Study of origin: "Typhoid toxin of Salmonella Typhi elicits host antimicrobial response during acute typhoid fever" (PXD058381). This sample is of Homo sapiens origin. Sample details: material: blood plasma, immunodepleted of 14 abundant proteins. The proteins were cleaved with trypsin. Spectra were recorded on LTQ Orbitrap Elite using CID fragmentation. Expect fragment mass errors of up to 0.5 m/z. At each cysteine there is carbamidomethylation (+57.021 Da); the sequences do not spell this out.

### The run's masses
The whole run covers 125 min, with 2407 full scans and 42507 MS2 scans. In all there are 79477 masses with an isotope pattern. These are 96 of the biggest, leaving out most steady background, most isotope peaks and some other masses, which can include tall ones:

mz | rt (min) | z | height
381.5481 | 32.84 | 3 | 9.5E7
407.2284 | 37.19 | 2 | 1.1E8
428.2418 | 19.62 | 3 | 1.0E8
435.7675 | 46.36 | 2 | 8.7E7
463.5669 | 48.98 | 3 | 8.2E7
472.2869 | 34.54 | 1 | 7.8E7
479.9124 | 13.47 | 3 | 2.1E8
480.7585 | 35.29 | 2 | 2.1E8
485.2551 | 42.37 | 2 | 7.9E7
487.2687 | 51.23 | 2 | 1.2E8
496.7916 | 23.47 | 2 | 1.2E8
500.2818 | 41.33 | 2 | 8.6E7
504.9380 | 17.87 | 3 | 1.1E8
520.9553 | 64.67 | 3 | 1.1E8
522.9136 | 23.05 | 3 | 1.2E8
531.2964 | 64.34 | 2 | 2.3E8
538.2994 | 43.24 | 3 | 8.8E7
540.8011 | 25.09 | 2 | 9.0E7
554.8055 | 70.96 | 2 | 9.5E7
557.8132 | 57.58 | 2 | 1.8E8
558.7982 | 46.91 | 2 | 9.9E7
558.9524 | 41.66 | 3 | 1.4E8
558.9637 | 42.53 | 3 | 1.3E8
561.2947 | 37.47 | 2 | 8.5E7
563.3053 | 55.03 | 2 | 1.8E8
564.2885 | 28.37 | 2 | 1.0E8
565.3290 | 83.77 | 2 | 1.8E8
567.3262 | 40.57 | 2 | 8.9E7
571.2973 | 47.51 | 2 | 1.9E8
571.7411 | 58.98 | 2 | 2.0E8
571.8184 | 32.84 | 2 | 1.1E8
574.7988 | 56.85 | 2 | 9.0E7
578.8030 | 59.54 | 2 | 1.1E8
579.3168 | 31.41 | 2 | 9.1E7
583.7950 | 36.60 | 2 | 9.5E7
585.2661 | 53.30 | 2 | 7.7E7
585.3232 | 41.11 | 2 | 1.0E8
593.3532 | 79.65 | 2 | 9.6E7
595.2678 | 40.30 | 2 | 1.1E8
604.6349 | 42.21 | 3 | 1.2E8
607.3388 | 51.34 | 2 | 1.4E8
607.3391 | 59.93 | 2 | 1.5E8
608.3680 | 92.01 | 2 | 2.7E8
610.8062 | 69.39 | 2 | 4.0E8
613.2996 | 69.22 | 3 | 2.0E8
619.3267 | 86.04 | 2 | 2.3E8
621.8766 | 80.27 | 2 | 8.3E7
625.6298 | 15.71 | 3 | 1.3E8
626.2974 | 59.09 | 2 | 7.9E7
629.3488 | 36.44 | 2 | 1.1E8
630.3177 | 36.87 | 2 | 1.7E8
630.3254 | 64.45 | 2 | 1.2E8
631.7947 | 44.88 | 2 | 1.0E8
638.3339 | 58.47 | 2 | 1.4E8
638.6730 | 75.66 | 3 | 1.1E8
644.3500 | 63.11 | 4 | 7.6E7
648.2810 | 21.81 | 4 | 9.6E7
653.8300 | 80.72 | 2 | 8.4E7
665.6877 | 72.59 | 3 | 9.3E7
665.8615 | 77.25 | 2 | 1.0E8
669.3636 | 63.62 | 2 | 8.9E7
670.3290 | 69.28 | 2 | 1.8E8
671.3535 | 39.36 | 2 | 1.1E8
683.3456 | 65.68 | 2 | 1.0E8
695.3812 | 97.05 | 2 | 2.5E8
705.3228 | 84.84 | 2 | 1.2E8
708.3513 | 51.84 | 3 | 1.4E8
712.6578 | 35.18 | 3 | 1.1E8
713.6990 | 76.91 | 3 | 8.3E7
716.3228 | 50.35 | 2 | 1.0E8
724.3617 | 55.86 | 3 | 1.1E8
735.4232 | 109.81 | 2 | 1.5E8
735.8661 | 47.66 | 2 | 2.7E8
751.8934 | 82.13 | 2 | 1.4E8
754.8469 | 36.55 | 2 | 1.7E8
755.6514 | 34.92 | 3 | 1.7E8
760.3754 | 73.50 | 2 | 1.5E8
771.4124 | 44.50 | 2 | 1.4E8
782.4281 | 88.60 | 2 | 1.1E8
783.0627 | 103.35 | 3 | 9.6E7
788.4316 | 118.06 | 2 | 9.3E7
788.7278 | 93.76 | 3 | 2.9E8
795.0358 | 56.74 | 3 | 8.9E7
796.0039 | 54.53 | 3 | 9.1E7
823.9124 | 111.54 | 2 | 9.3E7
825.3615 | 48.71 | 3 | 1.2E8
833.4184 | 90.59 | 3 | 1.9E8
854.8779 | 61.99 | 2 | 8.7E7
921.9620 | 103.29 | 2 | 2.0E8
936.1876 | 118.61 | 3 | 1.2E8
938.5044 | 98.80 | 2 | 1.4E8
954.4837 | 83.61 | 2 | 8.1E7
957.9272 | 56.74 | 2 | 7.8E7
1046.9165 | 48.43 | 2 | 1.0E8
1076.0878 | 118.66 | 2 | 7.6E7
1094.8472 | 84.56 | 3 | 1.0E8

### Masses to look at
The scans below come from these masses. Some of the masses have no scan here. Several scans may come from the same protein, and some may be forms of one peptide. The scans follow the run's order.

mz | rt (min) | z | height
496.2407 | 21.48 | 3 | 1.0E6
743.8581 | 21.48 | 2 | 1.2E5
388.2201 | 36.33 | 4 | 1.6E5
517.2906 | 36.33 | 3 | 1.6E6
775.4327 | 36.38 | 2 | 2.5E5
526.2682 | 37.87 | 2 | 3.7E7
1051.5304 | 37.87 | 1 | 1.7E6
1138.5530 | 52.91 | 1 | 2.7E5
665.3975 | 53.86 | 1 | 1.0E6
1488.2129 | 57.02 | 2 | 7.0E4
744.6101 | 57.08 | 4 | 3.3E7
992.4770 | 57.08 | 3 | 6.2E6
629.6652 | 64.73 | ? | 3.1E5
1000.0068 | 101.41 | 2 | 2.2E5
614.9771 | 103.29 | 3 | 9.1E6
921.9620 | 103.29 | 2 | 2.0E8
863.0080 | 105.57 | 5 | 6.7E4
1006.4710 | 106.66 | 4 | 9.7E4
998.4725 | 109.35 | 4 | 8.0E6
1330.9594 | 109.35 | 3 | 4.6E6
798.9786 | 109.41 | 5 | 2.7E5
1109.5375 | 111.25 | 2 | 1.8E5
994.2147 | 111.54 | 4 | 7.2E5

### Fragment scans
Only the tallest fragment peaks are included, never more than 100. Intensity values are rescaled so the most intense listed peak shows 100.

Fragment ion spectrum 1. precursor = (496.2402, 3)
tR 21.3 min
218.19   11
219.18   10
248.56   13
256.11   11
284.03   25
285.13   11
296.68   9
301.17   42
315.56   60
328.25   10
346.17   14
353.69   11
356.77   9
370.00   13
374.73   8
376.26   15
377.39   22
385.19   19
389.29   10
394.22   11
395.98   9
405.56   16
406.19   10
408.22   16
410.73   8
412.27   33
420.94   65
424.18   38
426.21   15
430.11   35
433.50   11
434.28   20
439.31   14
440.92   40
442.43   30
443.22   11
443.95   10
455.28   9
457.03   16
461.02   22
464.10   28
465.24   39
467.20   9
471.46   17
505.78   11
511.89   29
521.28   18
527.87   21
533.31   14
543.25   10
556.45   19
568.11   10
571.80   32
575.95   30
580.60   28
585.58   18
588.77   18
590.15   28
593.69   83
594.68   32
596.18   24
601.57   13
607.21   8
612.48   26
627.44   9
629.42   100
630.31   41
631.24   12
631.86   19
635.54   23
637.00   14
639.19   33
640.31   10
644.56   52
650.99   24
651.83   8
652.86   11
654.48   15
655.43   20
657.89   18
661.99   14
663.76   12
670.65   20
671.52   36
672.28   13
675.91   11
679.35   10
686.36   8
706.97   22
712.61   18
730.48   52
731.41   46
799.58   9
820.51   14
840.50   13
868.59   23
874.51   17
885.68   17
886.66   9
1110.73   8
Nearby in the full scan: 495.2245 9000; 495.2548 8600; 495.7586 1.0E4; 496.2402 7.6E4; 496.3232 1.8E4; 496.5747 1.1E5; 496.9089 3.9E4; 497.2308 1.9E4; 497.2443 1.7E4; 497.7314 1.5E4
Sequences that fit:
1. [+27.9949]-GTDYHKQPWQAK (0.90)
Fragment matches: 629.42 (y5+), 593.69 (y9++), 420.94 (b7-H2O++), 315.56 (y5++), 730.48 (b6+), 630.31 (y5+ iso1), 465.24 (b4+), 424.18 (b10+++), 430.11 (b7++), 511.89 (y8++), 650.99 (y10++), 635.54 (b10++), 885.68 (y7+), 346.17 (y3+), 218.19 (y2+), 886.66 (y7+ iso1)

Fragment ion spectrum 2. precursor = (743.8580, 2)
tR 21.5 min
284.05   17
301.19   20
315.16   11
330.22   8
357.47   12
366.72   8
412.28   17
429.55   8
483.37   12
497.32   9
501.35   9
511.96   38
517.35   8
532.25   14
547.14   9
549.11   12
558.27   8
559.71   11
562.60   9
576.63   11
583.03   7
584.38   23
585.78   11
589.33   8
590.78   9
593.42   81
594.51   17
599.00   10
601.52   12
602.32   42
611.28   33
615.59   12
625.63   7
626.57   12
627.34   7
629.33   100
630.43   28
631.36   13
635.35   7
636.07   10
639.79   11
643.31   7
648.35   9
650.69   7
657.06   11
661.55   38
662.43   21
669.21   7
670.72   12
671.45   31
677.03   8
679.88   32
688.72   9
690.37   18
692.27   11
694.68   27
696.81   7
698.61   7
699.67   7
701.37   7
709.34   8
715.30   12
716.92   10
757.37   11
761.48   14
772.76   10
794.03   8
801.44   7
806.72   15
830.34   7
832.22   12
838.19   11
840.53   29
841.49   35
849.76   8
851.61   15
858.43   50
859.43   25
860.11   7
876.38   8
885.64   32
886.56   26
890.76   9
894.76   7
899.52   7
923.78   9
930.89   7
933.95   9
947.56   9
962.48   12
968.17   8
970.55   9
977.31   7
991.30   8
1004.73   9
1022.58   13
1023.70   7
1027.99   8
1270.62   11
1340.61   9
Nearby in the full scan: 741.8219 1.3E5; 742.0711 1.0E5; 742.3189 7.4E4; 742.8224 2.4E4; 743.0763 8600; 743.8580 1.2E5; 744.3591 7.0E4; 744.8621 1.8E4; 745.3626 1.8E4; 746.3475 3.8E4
The same neutral mass as scan 1, at another charge and at about the same time. Recurring here: that scan's y5+, y7+, y8++ and y9++.
Sequences that fit:
1. [+27.9949]-GTDYHKQPWQAK (0.85)
2. something unlisted (0.15)
Fragment matches: 629.33 (y5+), 593.42 (y9++), 858.43 (b7+), 602.32 (b5+), 511.96 (y8++), 841.49 (b7-NH3+), 611.28 (y5-H2O+), 885.64 (y7+), 840.53 (b7-H2O+), 630.43 (y5+ iso1), 859.43 (b7+ iso1), 584.38 (b5-H2O+), 284.05 (b3-H2O+), 532.25 (y4+), 1022.58 (y8+), 757.37 (y6+), 1340.61 (b11+), 1023.70 (y8+ iso1), 701.37 (y11++)

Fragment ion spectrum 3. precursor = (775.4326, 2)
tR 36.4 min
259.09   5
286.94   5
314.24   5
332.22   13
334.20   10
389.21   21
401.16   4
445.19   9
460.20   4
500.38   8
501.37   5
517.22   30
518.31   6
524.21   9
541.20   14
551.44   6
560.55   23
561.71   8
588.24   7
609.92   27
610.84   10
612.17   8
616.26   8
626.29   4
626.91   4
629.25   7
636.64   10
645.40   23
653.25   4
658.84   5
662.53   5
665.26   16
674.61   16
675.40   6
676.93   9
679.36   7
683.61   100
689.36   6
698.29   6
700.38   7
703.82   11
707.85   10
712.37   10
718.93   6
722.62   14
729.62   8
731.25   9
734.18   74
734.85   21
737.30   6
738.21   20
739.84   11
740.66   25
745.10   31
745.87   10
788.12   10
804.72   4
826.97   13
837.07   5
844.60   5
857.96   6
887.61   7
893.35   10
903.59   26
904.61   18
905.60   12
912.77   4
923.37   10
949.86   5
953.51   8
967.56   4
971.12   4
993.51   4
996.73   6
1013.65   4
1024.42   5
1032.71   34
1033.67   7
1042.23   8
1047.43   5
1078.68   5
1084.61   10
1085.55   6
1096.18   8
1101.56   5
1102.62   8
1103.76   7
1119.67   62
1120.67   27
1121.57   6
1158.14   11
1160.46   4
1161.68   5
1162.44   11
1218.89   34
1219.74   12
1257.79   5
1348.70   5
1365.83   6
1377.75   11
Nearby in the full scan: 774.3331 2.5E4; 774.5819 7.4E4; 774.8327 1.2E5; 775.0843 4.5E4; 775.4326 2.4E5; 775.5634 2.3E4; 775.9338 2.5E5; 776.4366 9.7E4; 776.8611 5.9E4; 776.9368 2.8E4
Sequences that fit:
1. ALFVSEEEKKLTR (0.99)
Fragment matches: 683.61 (y11++), 1119.67 (y9+), 1218.89 (y10+), 1032.71 (y8+), 517.22 (y4+ or y8++), 609.92 (y10++), 1120.67 (y9+ iso1), 903.59 (y7+), 560.55 (y9++), 645.40 (y5+), 389.21 (y3+), 904.61 (y7+ iso1), 332.22 (b3+), 1219.74 (y10+ iso1), 1102.62 (y9-NH3+), 887.61 (b8-H2O+), 1365.83 (y11+), 314.24 (b3-H2O+), 1101.56 (y9-H2O+), 1348.70 (y11-NH3+), 1257.79 (b11-NH3+), 1161.68 (b10+)

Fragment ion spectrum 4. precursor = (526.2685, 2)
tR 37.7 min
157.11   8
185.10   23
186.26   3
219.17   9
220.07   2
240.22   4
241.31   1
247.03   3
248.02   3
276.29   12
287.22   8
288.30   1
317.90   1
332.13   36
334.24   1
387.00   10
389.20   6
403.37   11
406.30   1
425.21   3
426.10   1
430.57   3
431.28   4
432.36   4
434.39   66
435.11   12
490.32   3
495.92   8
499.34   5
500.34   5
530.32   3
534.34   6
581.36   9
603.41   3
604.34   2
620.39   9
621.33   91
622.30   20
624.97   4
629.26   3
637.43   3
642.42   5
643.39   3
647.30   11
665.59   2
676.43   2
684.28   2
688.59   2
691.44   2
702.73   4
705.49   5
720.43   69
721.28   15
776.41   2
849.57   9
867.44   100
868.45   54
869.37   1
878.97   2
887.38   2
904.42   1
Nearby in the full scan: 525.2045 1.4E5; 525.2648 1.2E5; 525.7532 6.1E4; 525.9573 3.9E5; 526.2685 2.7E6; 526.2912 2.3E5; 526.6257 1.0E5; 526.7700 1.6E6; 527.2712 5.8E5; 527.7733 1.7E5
Against scan 3, the neutral mass is about 498.33 Da lighter. Recurring here: scan 3's b3+. Moved by the same mass, divided by the ion's charge: scan 3's y8+ to 534.34 (y4+ here), y9+ to 621.33 (y5+ here), y10+ to 720.43 (y6+ here), y11+ to 867.44 (y7+ here), y11++ to 434.39 (y7++ here).
Sequences that fit:
1. ALFVSEEEK (0.99)
Fragment matches: 867.44 (y7+), 621.33 (y5+), 720.43 (y6+), 434.39 (y7++), 868.45 (y7+ iso1), 332.13 (b3+), 185.10 (b2+), 622.30 (y5+ iso1), 721.28 (y6+ iso1), 276.29 (y2+), 403.37 (a4+), 647.30 (b6+), 849.57 (y7-H2O+), 157.11 (a2+), 534.34 (y4+), 500.34 (b5-H2O+), 431.28 (b4+), 629.26 (b6-H2O+), 490.32 (a5+), 603.41 (y5-H2O+), 887.38 (b8-H2O+), 776.41 (b7+)

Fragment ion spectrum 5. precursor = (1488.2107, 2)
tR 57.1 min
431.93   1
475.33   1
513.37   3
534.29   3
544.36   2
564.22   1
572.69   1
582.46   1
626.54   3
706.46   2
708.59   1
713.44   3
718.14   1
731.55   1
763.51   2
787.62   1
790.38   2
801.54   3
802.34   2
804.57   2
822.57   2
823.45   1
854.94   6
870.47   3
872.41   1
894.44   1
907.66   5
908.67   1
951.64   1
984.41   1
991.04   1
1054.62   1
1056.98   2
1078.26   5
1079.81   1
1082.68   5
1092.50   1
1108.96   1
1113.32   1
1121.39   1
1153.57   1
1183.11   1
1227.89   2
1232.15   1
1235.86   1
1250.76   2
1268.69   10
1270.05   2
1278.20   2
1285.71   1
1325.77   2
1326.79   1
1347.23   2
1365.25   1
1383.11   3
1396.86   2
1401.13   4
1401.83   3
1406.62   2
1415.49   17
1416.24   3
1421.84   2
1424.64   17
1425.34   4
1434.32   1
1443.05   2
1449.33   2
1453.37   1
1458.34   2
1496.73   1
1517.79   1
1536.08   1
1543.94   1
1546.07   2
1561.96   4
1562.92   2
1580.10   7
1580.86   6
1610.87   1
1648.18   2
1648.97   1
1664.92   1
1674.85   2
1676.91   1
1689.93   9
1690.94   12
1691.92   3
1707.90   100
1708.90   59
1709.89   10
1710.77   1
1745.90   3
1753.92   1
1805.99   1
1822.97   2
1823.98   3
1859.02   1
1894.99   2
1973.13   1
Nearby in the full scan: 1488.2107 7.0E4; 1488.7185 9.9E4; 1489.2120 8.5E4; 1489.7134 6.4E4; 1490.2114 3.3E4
Sequences that fit:
1. FLCTGGVSPYADPNTCRGDSGGPLIVHK (0.99)
Fragment matches: 1707.90 (y16+), 1708.90 (y16+ iso1), 1415.49 (b27++), 1690.94 (y16-NH3+), 1268.69 (b12+), 1689.93 (y16-H2O+), 1580.86 (b15+), 907.66 (y9+), 1082.68 (b10+), 1691.92 (y16-NH3+ iso1), 1278.20 (y25++), 804.57 (b8-H2O+), 822.57 (b8+), 706.46 (y6+), 908.67 (y9+ iso1), 823.45 (b8+ iso1)

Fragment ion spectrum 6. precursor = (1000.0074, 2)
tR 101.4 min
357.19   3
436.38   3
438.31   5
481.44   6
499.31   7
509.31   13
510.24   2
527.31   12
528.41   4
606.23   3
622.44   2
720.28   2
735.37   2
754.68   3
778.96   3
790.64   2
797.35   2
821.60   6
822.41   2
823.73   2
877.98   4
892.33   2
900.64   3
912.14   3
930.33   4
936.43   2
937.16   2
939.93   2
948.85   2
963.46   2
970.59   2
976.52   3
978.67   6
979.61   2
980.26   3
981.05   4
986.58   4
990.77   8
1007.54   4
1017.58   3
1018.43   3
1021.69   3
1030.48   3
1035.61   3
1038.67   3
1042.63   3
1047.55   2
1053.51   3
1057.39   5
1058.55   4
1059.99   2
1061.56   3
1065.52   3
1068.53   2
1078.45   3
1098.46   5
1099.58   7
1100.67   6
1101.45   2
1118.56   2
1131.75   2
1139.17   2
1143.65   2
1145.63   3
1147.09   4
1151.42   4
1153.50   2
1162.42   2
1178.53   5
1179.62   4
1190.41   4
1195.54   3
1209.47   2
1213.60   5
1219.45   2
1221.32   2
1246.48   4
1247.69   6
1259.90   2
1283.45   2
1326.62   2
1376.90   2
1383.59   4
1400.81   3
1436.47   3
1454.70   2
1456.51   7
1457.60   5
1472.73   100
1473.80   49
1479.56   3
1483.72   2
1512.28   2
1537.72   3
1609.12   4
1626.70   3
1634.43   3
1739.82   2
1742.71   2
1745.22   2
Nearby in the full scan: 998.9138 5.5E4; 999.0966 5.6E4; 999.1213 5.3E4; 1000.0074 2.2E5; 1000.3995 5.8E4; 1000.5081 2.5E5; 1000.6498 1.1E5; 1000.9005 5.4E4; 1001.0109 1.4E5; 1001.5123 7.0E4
Sequences that fit:
1. [+27.9949]-KEAGIPEFYDYDVALIK (0.80)
2. something unlisted (0.20)
Fragment matches: 1472.73 (y12+), 1473.80 (y12+ iso1), 509.31 (b5-H2O+), 527.31 (b5+), 1099.58 (y9+), 499.31 (a5+), 1100.67 (y9+ iso1), 821.60 (y7+), 1178.53 (b10+), 528.41 (b5+ iso1), 1179.62 (b10+ iso1), 1626.70 (b14+), 1537.72 (b13-H2O+), 357.19 (b3+), 606.23 (b6-H2O+), 735.37 (b7-H2O+), 1739.82 (b15+), 822.41 (y7+ iso1), 1454.70 (y12-H2O+)

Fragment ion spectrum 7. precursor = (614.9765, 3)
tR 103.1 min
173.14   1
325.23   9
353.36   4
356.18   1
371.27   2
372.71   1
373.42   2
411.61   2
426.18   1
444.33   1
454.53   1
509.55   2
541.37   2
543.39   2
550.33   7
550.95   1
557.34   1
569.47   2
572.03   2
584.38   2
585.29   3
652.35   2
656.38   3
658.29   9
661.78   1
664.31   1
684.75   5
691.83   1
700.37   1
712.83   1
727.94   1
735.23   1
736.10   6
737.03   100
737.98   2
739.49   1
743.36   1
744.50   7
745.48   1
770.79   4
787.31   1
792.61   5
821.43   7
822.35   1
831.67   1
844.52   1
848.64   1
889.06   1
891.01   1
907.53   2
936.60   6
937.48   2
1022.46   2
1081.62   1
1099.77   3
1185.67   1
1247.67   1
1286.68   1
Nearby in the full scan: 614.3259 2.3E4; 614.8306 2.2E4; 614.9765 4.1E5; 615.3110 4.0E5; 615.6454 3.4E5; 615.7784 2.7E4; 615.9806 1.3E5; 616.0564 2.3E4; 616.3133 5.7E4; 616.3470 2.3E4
Sequences that fit:
1. EAGIPEFYDYDVALIK (0.99)
Fragment matches: 737.03 (y12++), 658.29 (y6+), 821.43 (y7+), 744.50 (b7+), 550.33 (y9++), 936.60 (y8+), 736.10 (b13++), 792.61 (b14++), 353.36 (b4-H2O+), 1099.77 (y9+), 584.38 (b10-H2O++), 411.61 (y7++), 907.53 (b8+), 373.42 (y3+), 543.39 (y5+), 937.48 (y8+ iso1), 822.35 (y7+ iso1), 745.48 (b7+ iso1)

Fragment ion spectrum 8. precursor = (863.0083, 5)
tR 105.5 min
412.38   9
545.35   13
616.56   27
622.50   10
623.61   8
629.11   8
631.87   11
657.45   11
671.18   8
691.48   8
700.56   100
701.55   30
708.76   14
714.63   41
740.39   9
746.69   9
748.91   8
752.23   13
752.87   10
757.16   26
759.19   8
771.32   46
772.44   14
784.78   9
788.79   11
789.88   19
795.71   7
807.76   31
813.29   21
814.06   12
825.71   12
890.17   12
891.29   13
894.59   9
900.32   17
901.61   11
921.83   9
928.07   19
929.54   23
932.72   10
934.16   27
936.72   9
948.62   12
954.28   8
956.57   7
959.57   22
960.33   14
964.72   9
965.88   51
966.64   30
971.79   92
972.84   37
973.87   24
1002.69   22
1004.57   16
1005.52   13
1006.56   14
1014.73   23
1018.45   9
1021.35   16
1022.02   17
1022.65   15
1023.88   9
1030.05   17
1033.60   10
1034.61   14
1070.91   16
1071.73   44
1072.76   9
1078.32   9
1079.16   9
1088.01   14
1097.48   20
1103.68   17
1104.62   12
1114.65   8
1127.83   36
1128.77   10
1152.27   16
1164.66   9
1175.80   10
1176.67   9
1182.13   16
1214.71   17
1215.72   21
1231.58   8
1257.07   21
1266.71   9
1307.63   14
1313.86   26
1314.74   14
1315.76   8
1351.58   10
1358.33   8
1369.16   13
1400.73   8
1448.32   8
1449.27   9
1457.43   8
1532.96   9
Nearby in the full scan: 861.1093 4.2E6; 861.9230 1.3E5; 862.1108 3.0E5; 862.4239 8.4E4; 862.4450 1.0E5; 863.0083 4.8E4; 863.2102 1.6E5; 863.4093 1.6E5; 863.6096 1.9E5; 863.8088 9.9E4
Sequences that fit:
1. YRLHDNQN[+0.9840]GWSGDSAPVELILSDETLPAPEFSPEPESGR (0.65)
2. YRLHDN[+0.9840]QNGWSGDSAPVELILSDETLPAPEFSPEPESGR (0.15)
3. something unlisted (0.20)
Fragment matches (best match): 700.56 (y13++), 971.79 (b26+++), 771.32 (y7+), 714.63 (b19+++), 1127.83 (b20++), 1014.73 (b18++), 900.32 (b24+++ or b16++), 1070.91 (b19++), 772.44 (y7+ iso1), 545.35 (y5+), 1231.58 (y11+)

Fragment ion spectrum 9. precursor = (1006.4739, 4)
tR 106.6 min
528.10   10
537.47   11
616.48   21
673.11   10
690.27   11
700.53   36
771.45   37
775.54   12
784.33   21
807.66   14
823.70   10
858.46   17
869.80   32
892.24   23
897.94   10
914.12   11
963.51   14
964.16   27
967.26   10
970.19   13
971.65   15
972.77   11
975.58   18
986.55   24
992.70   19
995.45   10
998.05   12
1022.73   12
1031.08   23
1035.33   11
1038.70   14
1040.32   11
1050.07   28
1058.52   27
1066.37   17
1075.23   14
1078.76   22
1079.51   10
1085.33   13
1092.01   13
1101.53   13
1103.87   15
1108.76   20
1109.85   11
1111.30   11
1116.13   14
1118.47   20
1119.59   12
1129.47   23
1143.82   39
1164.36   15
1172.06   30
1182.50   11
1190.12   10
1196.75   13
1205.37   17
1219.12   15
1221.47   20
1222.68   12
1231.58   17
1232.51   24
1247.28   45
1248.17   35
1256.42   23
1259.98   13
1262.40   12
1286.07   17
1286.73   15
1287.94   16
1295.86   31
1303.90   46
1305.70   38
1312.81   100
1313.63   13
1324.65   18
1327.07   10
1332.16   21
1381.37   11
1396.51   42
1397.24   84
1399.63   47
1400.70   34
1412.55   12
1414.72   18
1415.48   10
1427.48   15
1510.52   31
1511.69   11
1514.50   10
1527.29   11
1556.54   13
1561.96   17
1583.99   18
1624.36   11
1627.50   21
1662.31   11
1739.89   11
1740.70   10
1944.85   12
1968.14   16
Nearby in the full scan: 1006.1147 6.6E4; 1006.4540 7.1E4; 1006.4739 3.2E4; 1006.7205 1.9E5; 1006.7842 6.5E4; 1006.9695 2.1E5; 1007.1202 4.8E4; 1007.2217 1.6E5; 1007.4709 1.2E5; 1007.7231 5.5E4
Sequences that fit: unassigned

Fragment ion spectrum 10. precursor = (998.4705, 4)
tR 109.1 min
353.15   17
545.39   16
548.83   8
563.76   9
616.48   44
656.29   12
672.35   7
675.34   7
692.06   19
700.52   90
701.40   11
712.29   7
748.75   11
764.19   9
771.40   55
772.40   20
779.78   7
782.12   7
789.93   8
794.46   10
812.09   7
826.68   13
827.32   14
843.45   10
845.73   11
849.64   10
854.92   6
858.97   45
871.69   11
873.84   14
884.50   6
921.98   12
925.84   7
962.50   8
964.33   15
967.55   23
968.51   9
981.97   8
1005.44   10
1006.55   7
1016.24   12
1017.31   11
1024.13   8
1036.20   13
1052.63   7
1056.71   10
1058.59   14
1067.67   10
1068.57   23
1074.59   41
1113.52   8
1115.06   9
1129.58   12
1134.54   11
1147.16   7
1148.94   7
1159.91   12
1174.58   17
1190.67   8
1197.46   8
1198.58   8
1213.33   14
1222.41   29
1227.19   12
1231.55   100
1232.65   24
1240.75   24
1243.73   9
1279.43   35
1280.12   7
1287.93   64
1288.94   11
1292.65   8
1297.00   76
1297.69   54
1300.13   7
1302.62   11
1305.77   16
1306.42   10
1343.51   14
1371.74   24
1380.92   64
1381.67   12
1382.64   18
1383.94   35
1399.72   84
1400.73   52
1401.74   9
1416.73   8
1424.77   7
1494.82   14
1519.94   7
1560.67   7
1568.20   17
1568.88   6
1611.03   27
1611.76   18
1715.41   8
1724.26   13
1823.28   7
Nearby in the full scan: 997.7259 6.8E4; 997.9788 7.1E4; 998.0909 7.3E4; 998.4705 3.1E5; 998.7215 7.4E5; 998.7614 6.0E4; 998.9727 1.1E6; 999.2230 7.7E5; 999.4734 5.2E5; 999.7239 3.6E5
Sequences that fit:
1. LHDNQNGWSGDSAPVELILSDETLPAPEFSPEPESGR (0.90)
Fragment matches: 1231.55 (y11+), 700.52 (y13++), 1399.72 (y13+), 1297.00 (b24++), 1380.92 (b26++), 771.40 (y7+), 1400.73 (y13+ iso1), 616.48 (y11++), 1383.94 (y26++), 1611.03 (b30++), 1371.74 (b26-H2O++), 1232.65 (y11+ iso1), 967.55 (b18++), 772.40 (y7+ iso1), 692.06 (b13++), 1382.64 (b13+), 545.39 (y5+), 1058.59 (b20-H2O++), 1494.82 (y14-H2O+), 1724.26 (b32++), 656.29 (b12++ or y6-H2O+), 1134.54 (y10+), 1302.62 (y12+), 1067.67 (b20++), 1005.44 (y9+), 789.93 (b15++), 1024.13 (b19++), 1006.55 (y9+ iso1), 1052.63 (b9+), 1560.67 (b15-H2O+)

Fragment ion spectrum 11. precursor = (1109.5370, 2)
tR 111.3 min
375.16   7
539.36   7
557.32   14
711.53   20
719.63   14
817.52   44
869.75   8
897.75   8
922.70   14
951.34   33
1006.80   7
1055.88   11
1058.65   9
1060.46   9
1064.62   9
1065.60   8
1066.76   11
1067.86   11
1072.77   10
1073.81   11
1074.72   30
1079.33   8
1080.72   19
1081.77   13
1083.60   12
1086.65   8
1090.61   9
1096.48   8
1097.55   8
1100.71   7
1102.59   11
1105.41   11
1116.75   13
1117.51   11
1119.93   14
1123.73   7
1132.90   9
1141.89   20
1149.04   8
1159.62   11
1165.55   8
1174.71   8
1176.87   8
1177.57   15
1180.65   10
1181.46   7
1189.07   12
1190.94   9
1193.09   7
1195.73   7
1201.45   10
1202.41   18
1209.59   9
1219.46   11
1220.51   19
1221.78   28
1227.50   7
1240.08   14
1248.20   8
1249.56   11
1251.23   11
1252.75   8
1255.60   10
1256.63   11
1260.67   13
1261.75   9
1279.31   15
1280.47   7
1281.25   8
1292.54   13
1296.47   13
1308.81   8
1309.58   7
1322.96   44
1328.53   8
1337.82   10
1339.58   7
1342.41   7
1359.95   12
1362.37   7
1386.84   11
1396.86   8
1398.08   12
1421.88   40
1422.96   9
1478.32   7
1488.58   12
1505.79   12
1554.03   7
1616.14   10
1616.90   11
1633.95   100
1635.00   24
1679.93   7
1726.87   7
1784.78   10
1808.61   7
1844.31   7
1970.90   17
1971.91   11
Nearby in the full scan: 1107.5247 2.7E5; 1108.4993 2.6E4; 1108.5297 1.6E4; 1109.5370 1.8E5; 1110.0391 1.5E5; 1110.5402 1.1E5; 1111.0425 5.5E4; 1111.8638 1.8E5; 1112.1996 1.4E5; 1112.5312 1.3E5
Sequences that fit:
1. [+27.9949]-CEGPIPDVTFELLREGETK (0.85)
2. something unlisted (0.15)
Fragment matches: 1633.95 (y14+), 1322.96 (y11+), 817.52 (y14++), 1421.88 (y12+), 951.34 (y17++), 1074.72 (y9+), 1221.78 (y10+), 1635.00 (y14+ iso1), 711.53 (y12++), 1970.90 (b17+), 922.70 (y16++), 719.63 (y6+), 557.32 (a5+), 1386.84 (b12+), 1971.91 (b17+ iso1), 1616.90 (y14-NH3+), 1255.60 (b11-H2O+), 1422.96 (y12+ iso1), 1100.71 (p-H2O++), 1006.80 (y18-H2O++), 375.16 (b3+)

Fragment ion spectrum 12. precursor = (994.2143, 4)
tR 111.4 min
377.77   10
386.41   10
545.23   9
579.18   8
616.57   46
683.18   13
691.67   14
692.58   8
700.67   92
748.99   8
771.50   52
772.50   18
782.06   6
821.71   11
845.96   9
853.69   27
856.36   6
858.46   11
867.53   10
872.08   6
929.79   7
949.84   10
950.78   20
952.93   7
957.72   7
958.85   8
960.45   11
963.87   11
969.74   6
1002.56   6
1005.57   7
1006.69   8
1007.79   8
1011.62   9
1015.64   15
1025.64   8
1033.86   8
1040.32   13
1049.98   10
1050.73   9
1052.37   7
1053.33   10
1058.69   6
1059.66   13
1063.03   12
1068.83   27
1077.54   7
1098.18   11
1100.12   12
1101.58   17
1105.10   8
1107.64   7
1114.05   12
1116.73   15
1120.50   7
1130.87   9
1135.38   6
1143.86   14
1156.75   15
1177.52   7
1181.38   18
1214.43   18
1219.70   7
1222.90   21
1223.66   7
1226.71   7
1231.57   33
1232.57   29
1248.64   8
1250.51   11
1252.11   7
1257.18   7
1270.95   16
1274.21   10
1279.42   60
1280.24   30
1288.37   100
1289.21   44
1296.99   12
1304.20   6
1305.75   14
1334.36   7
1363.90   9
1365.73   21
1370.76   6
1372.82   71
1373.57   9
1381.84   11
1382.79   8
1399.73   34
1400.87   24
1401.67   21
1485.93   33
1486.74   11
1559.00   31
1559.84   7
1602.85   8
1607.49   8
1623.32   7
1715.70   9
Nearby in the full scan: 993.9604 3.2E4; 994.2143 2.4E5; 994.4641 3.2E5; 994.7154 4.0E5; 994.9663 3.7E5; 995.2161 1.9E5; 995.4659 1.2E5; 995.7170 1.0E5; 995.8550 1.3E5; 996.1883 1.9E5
Sequences that fit:
1. LHDNQN[-17.0265]GWSGDSAPVELILSDETLPAPEFSPEPESGR (0.15)
2. LHDN[-17.0265]QNGWSGDSAPVELILSDETLPAPEFSPEPESGR (0.15)
3. LHDNQ[-17.0265]NGWSGDSAPVELILSDETLPAPEFSPEPESGR (0.10)
4. something unlisted (0.60)
Fragment matches (best match): 1288.37 (b24++), 700.67 (y13++), 1279.42 (b24-H2O++), 771.50 (y7+), 616.57 (y11++), 1399.73 (y13+), 1231.57 (y11+), 1559.00 (b29++), 1232.57 (y11+ iso1), 1400.87 (y13+ iso1), 1365.73 (b13+), 772.50 (y7+ iso1), 1181.38 (b22++), 1015.64 (b19++), 1116.73 (b21++), 858.46 (y8+), 386.41 (y7++), 545.23 (y5+), 845.96 (b16++), 1715.70 (b32++), 1006.69 (b19-H2O++), 929.79 (y17++), 1005.57 (y9+), 1107.64 (b21-H2O++), 872.08 (y16++)

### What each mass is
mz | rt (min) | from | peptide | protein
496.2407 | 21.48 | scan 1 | [+27.9949]-GTDYHKQPWQAK | CFB
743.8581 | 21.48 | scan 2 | [+27.9949]-GTDYHKQPWQAK | CFB
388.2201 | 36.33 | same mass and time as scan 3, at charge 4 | ALFVSEEEKKLTR | CFB
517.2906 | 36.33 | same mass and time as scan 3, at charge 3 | ALFVSEEEKKLTR | CFB
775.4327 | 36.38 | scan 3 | ALFVSEEEKKLTR | CFB
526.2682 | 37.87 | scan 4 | ALFVSEEEK | CFB
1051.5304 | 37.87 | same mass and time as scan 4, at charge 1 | ALFVSEEEK | CFB
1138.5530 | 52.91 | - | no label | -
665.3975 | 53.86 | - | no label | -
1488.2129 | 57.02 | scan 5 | FLCTGGVSPYADPNTCRGDSGGPLIVHK | CFB
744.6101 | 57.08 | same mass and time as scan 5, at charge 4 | FLCTGGVSPYADPNTCRGDSGGPLIVHK | CFB
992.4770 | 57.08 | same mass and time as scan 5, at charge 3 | FLCTGGVSPYADPNTCRGDSGGPLIVHK | CFB
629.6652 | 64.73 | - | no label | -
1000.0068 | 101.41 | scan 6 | [+27.9949]-KEAGIPEFYDYDVALIK (uncertain) | CFB, if the peptide is right
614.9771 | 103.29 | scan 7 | EAGIPEFYDYDVALIK | CFB
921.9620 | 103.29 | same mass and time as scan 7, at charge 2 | EAGIPEFYDYDVALIK | CFB
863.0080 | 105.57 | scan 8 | YRLHDNQN[+0.9840]GWSGDSAPVELILSDETLPAPEFSPEPESGR (uncertain) | A1BG, if the peptide is right
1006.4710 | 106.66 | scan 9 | no label | -
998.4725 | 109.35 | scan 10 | LHDNQNGWSGDSAPVELILSDETLPAPEFSPEPESGR | A1BG
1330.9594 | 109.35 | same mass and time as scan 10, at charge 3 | LHDNQNGWSGDSAPVELILSDETLPAPEFSPEPESGR | A1BG
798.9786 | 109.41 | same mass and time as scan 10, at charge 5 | LHDNQNGWSGDSAPVELILSDETLPAPEFSPEPESGR | A1BG
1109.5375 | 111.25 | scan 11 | [+27.9949]-CEGPIPDVTFELLREGETK | A1BG
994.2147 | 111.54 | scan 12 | LHDNQN[-17.0265]GWSGDSAPVELILSDETLPAPEFSPEPESGR (only a guess) | A1BG, if the peptide is right

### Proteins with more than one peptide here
- Scans 1, 2, 3, 4, 5 and 7: 5 peptides of Complement factor B (CFB, P00751). These scans cover residues 487-498, 566-581, 630-642 and 680-707 of its 764 residues. Scan 6 may belong here too.
- Scans 10 and 11: 2 peptides of Alpha-1B-glycoprotein (A1BG, P04217). These scans cover residues 283-319 and 423-441 of its 495 residues. Scans 8 and 12 may belong here too.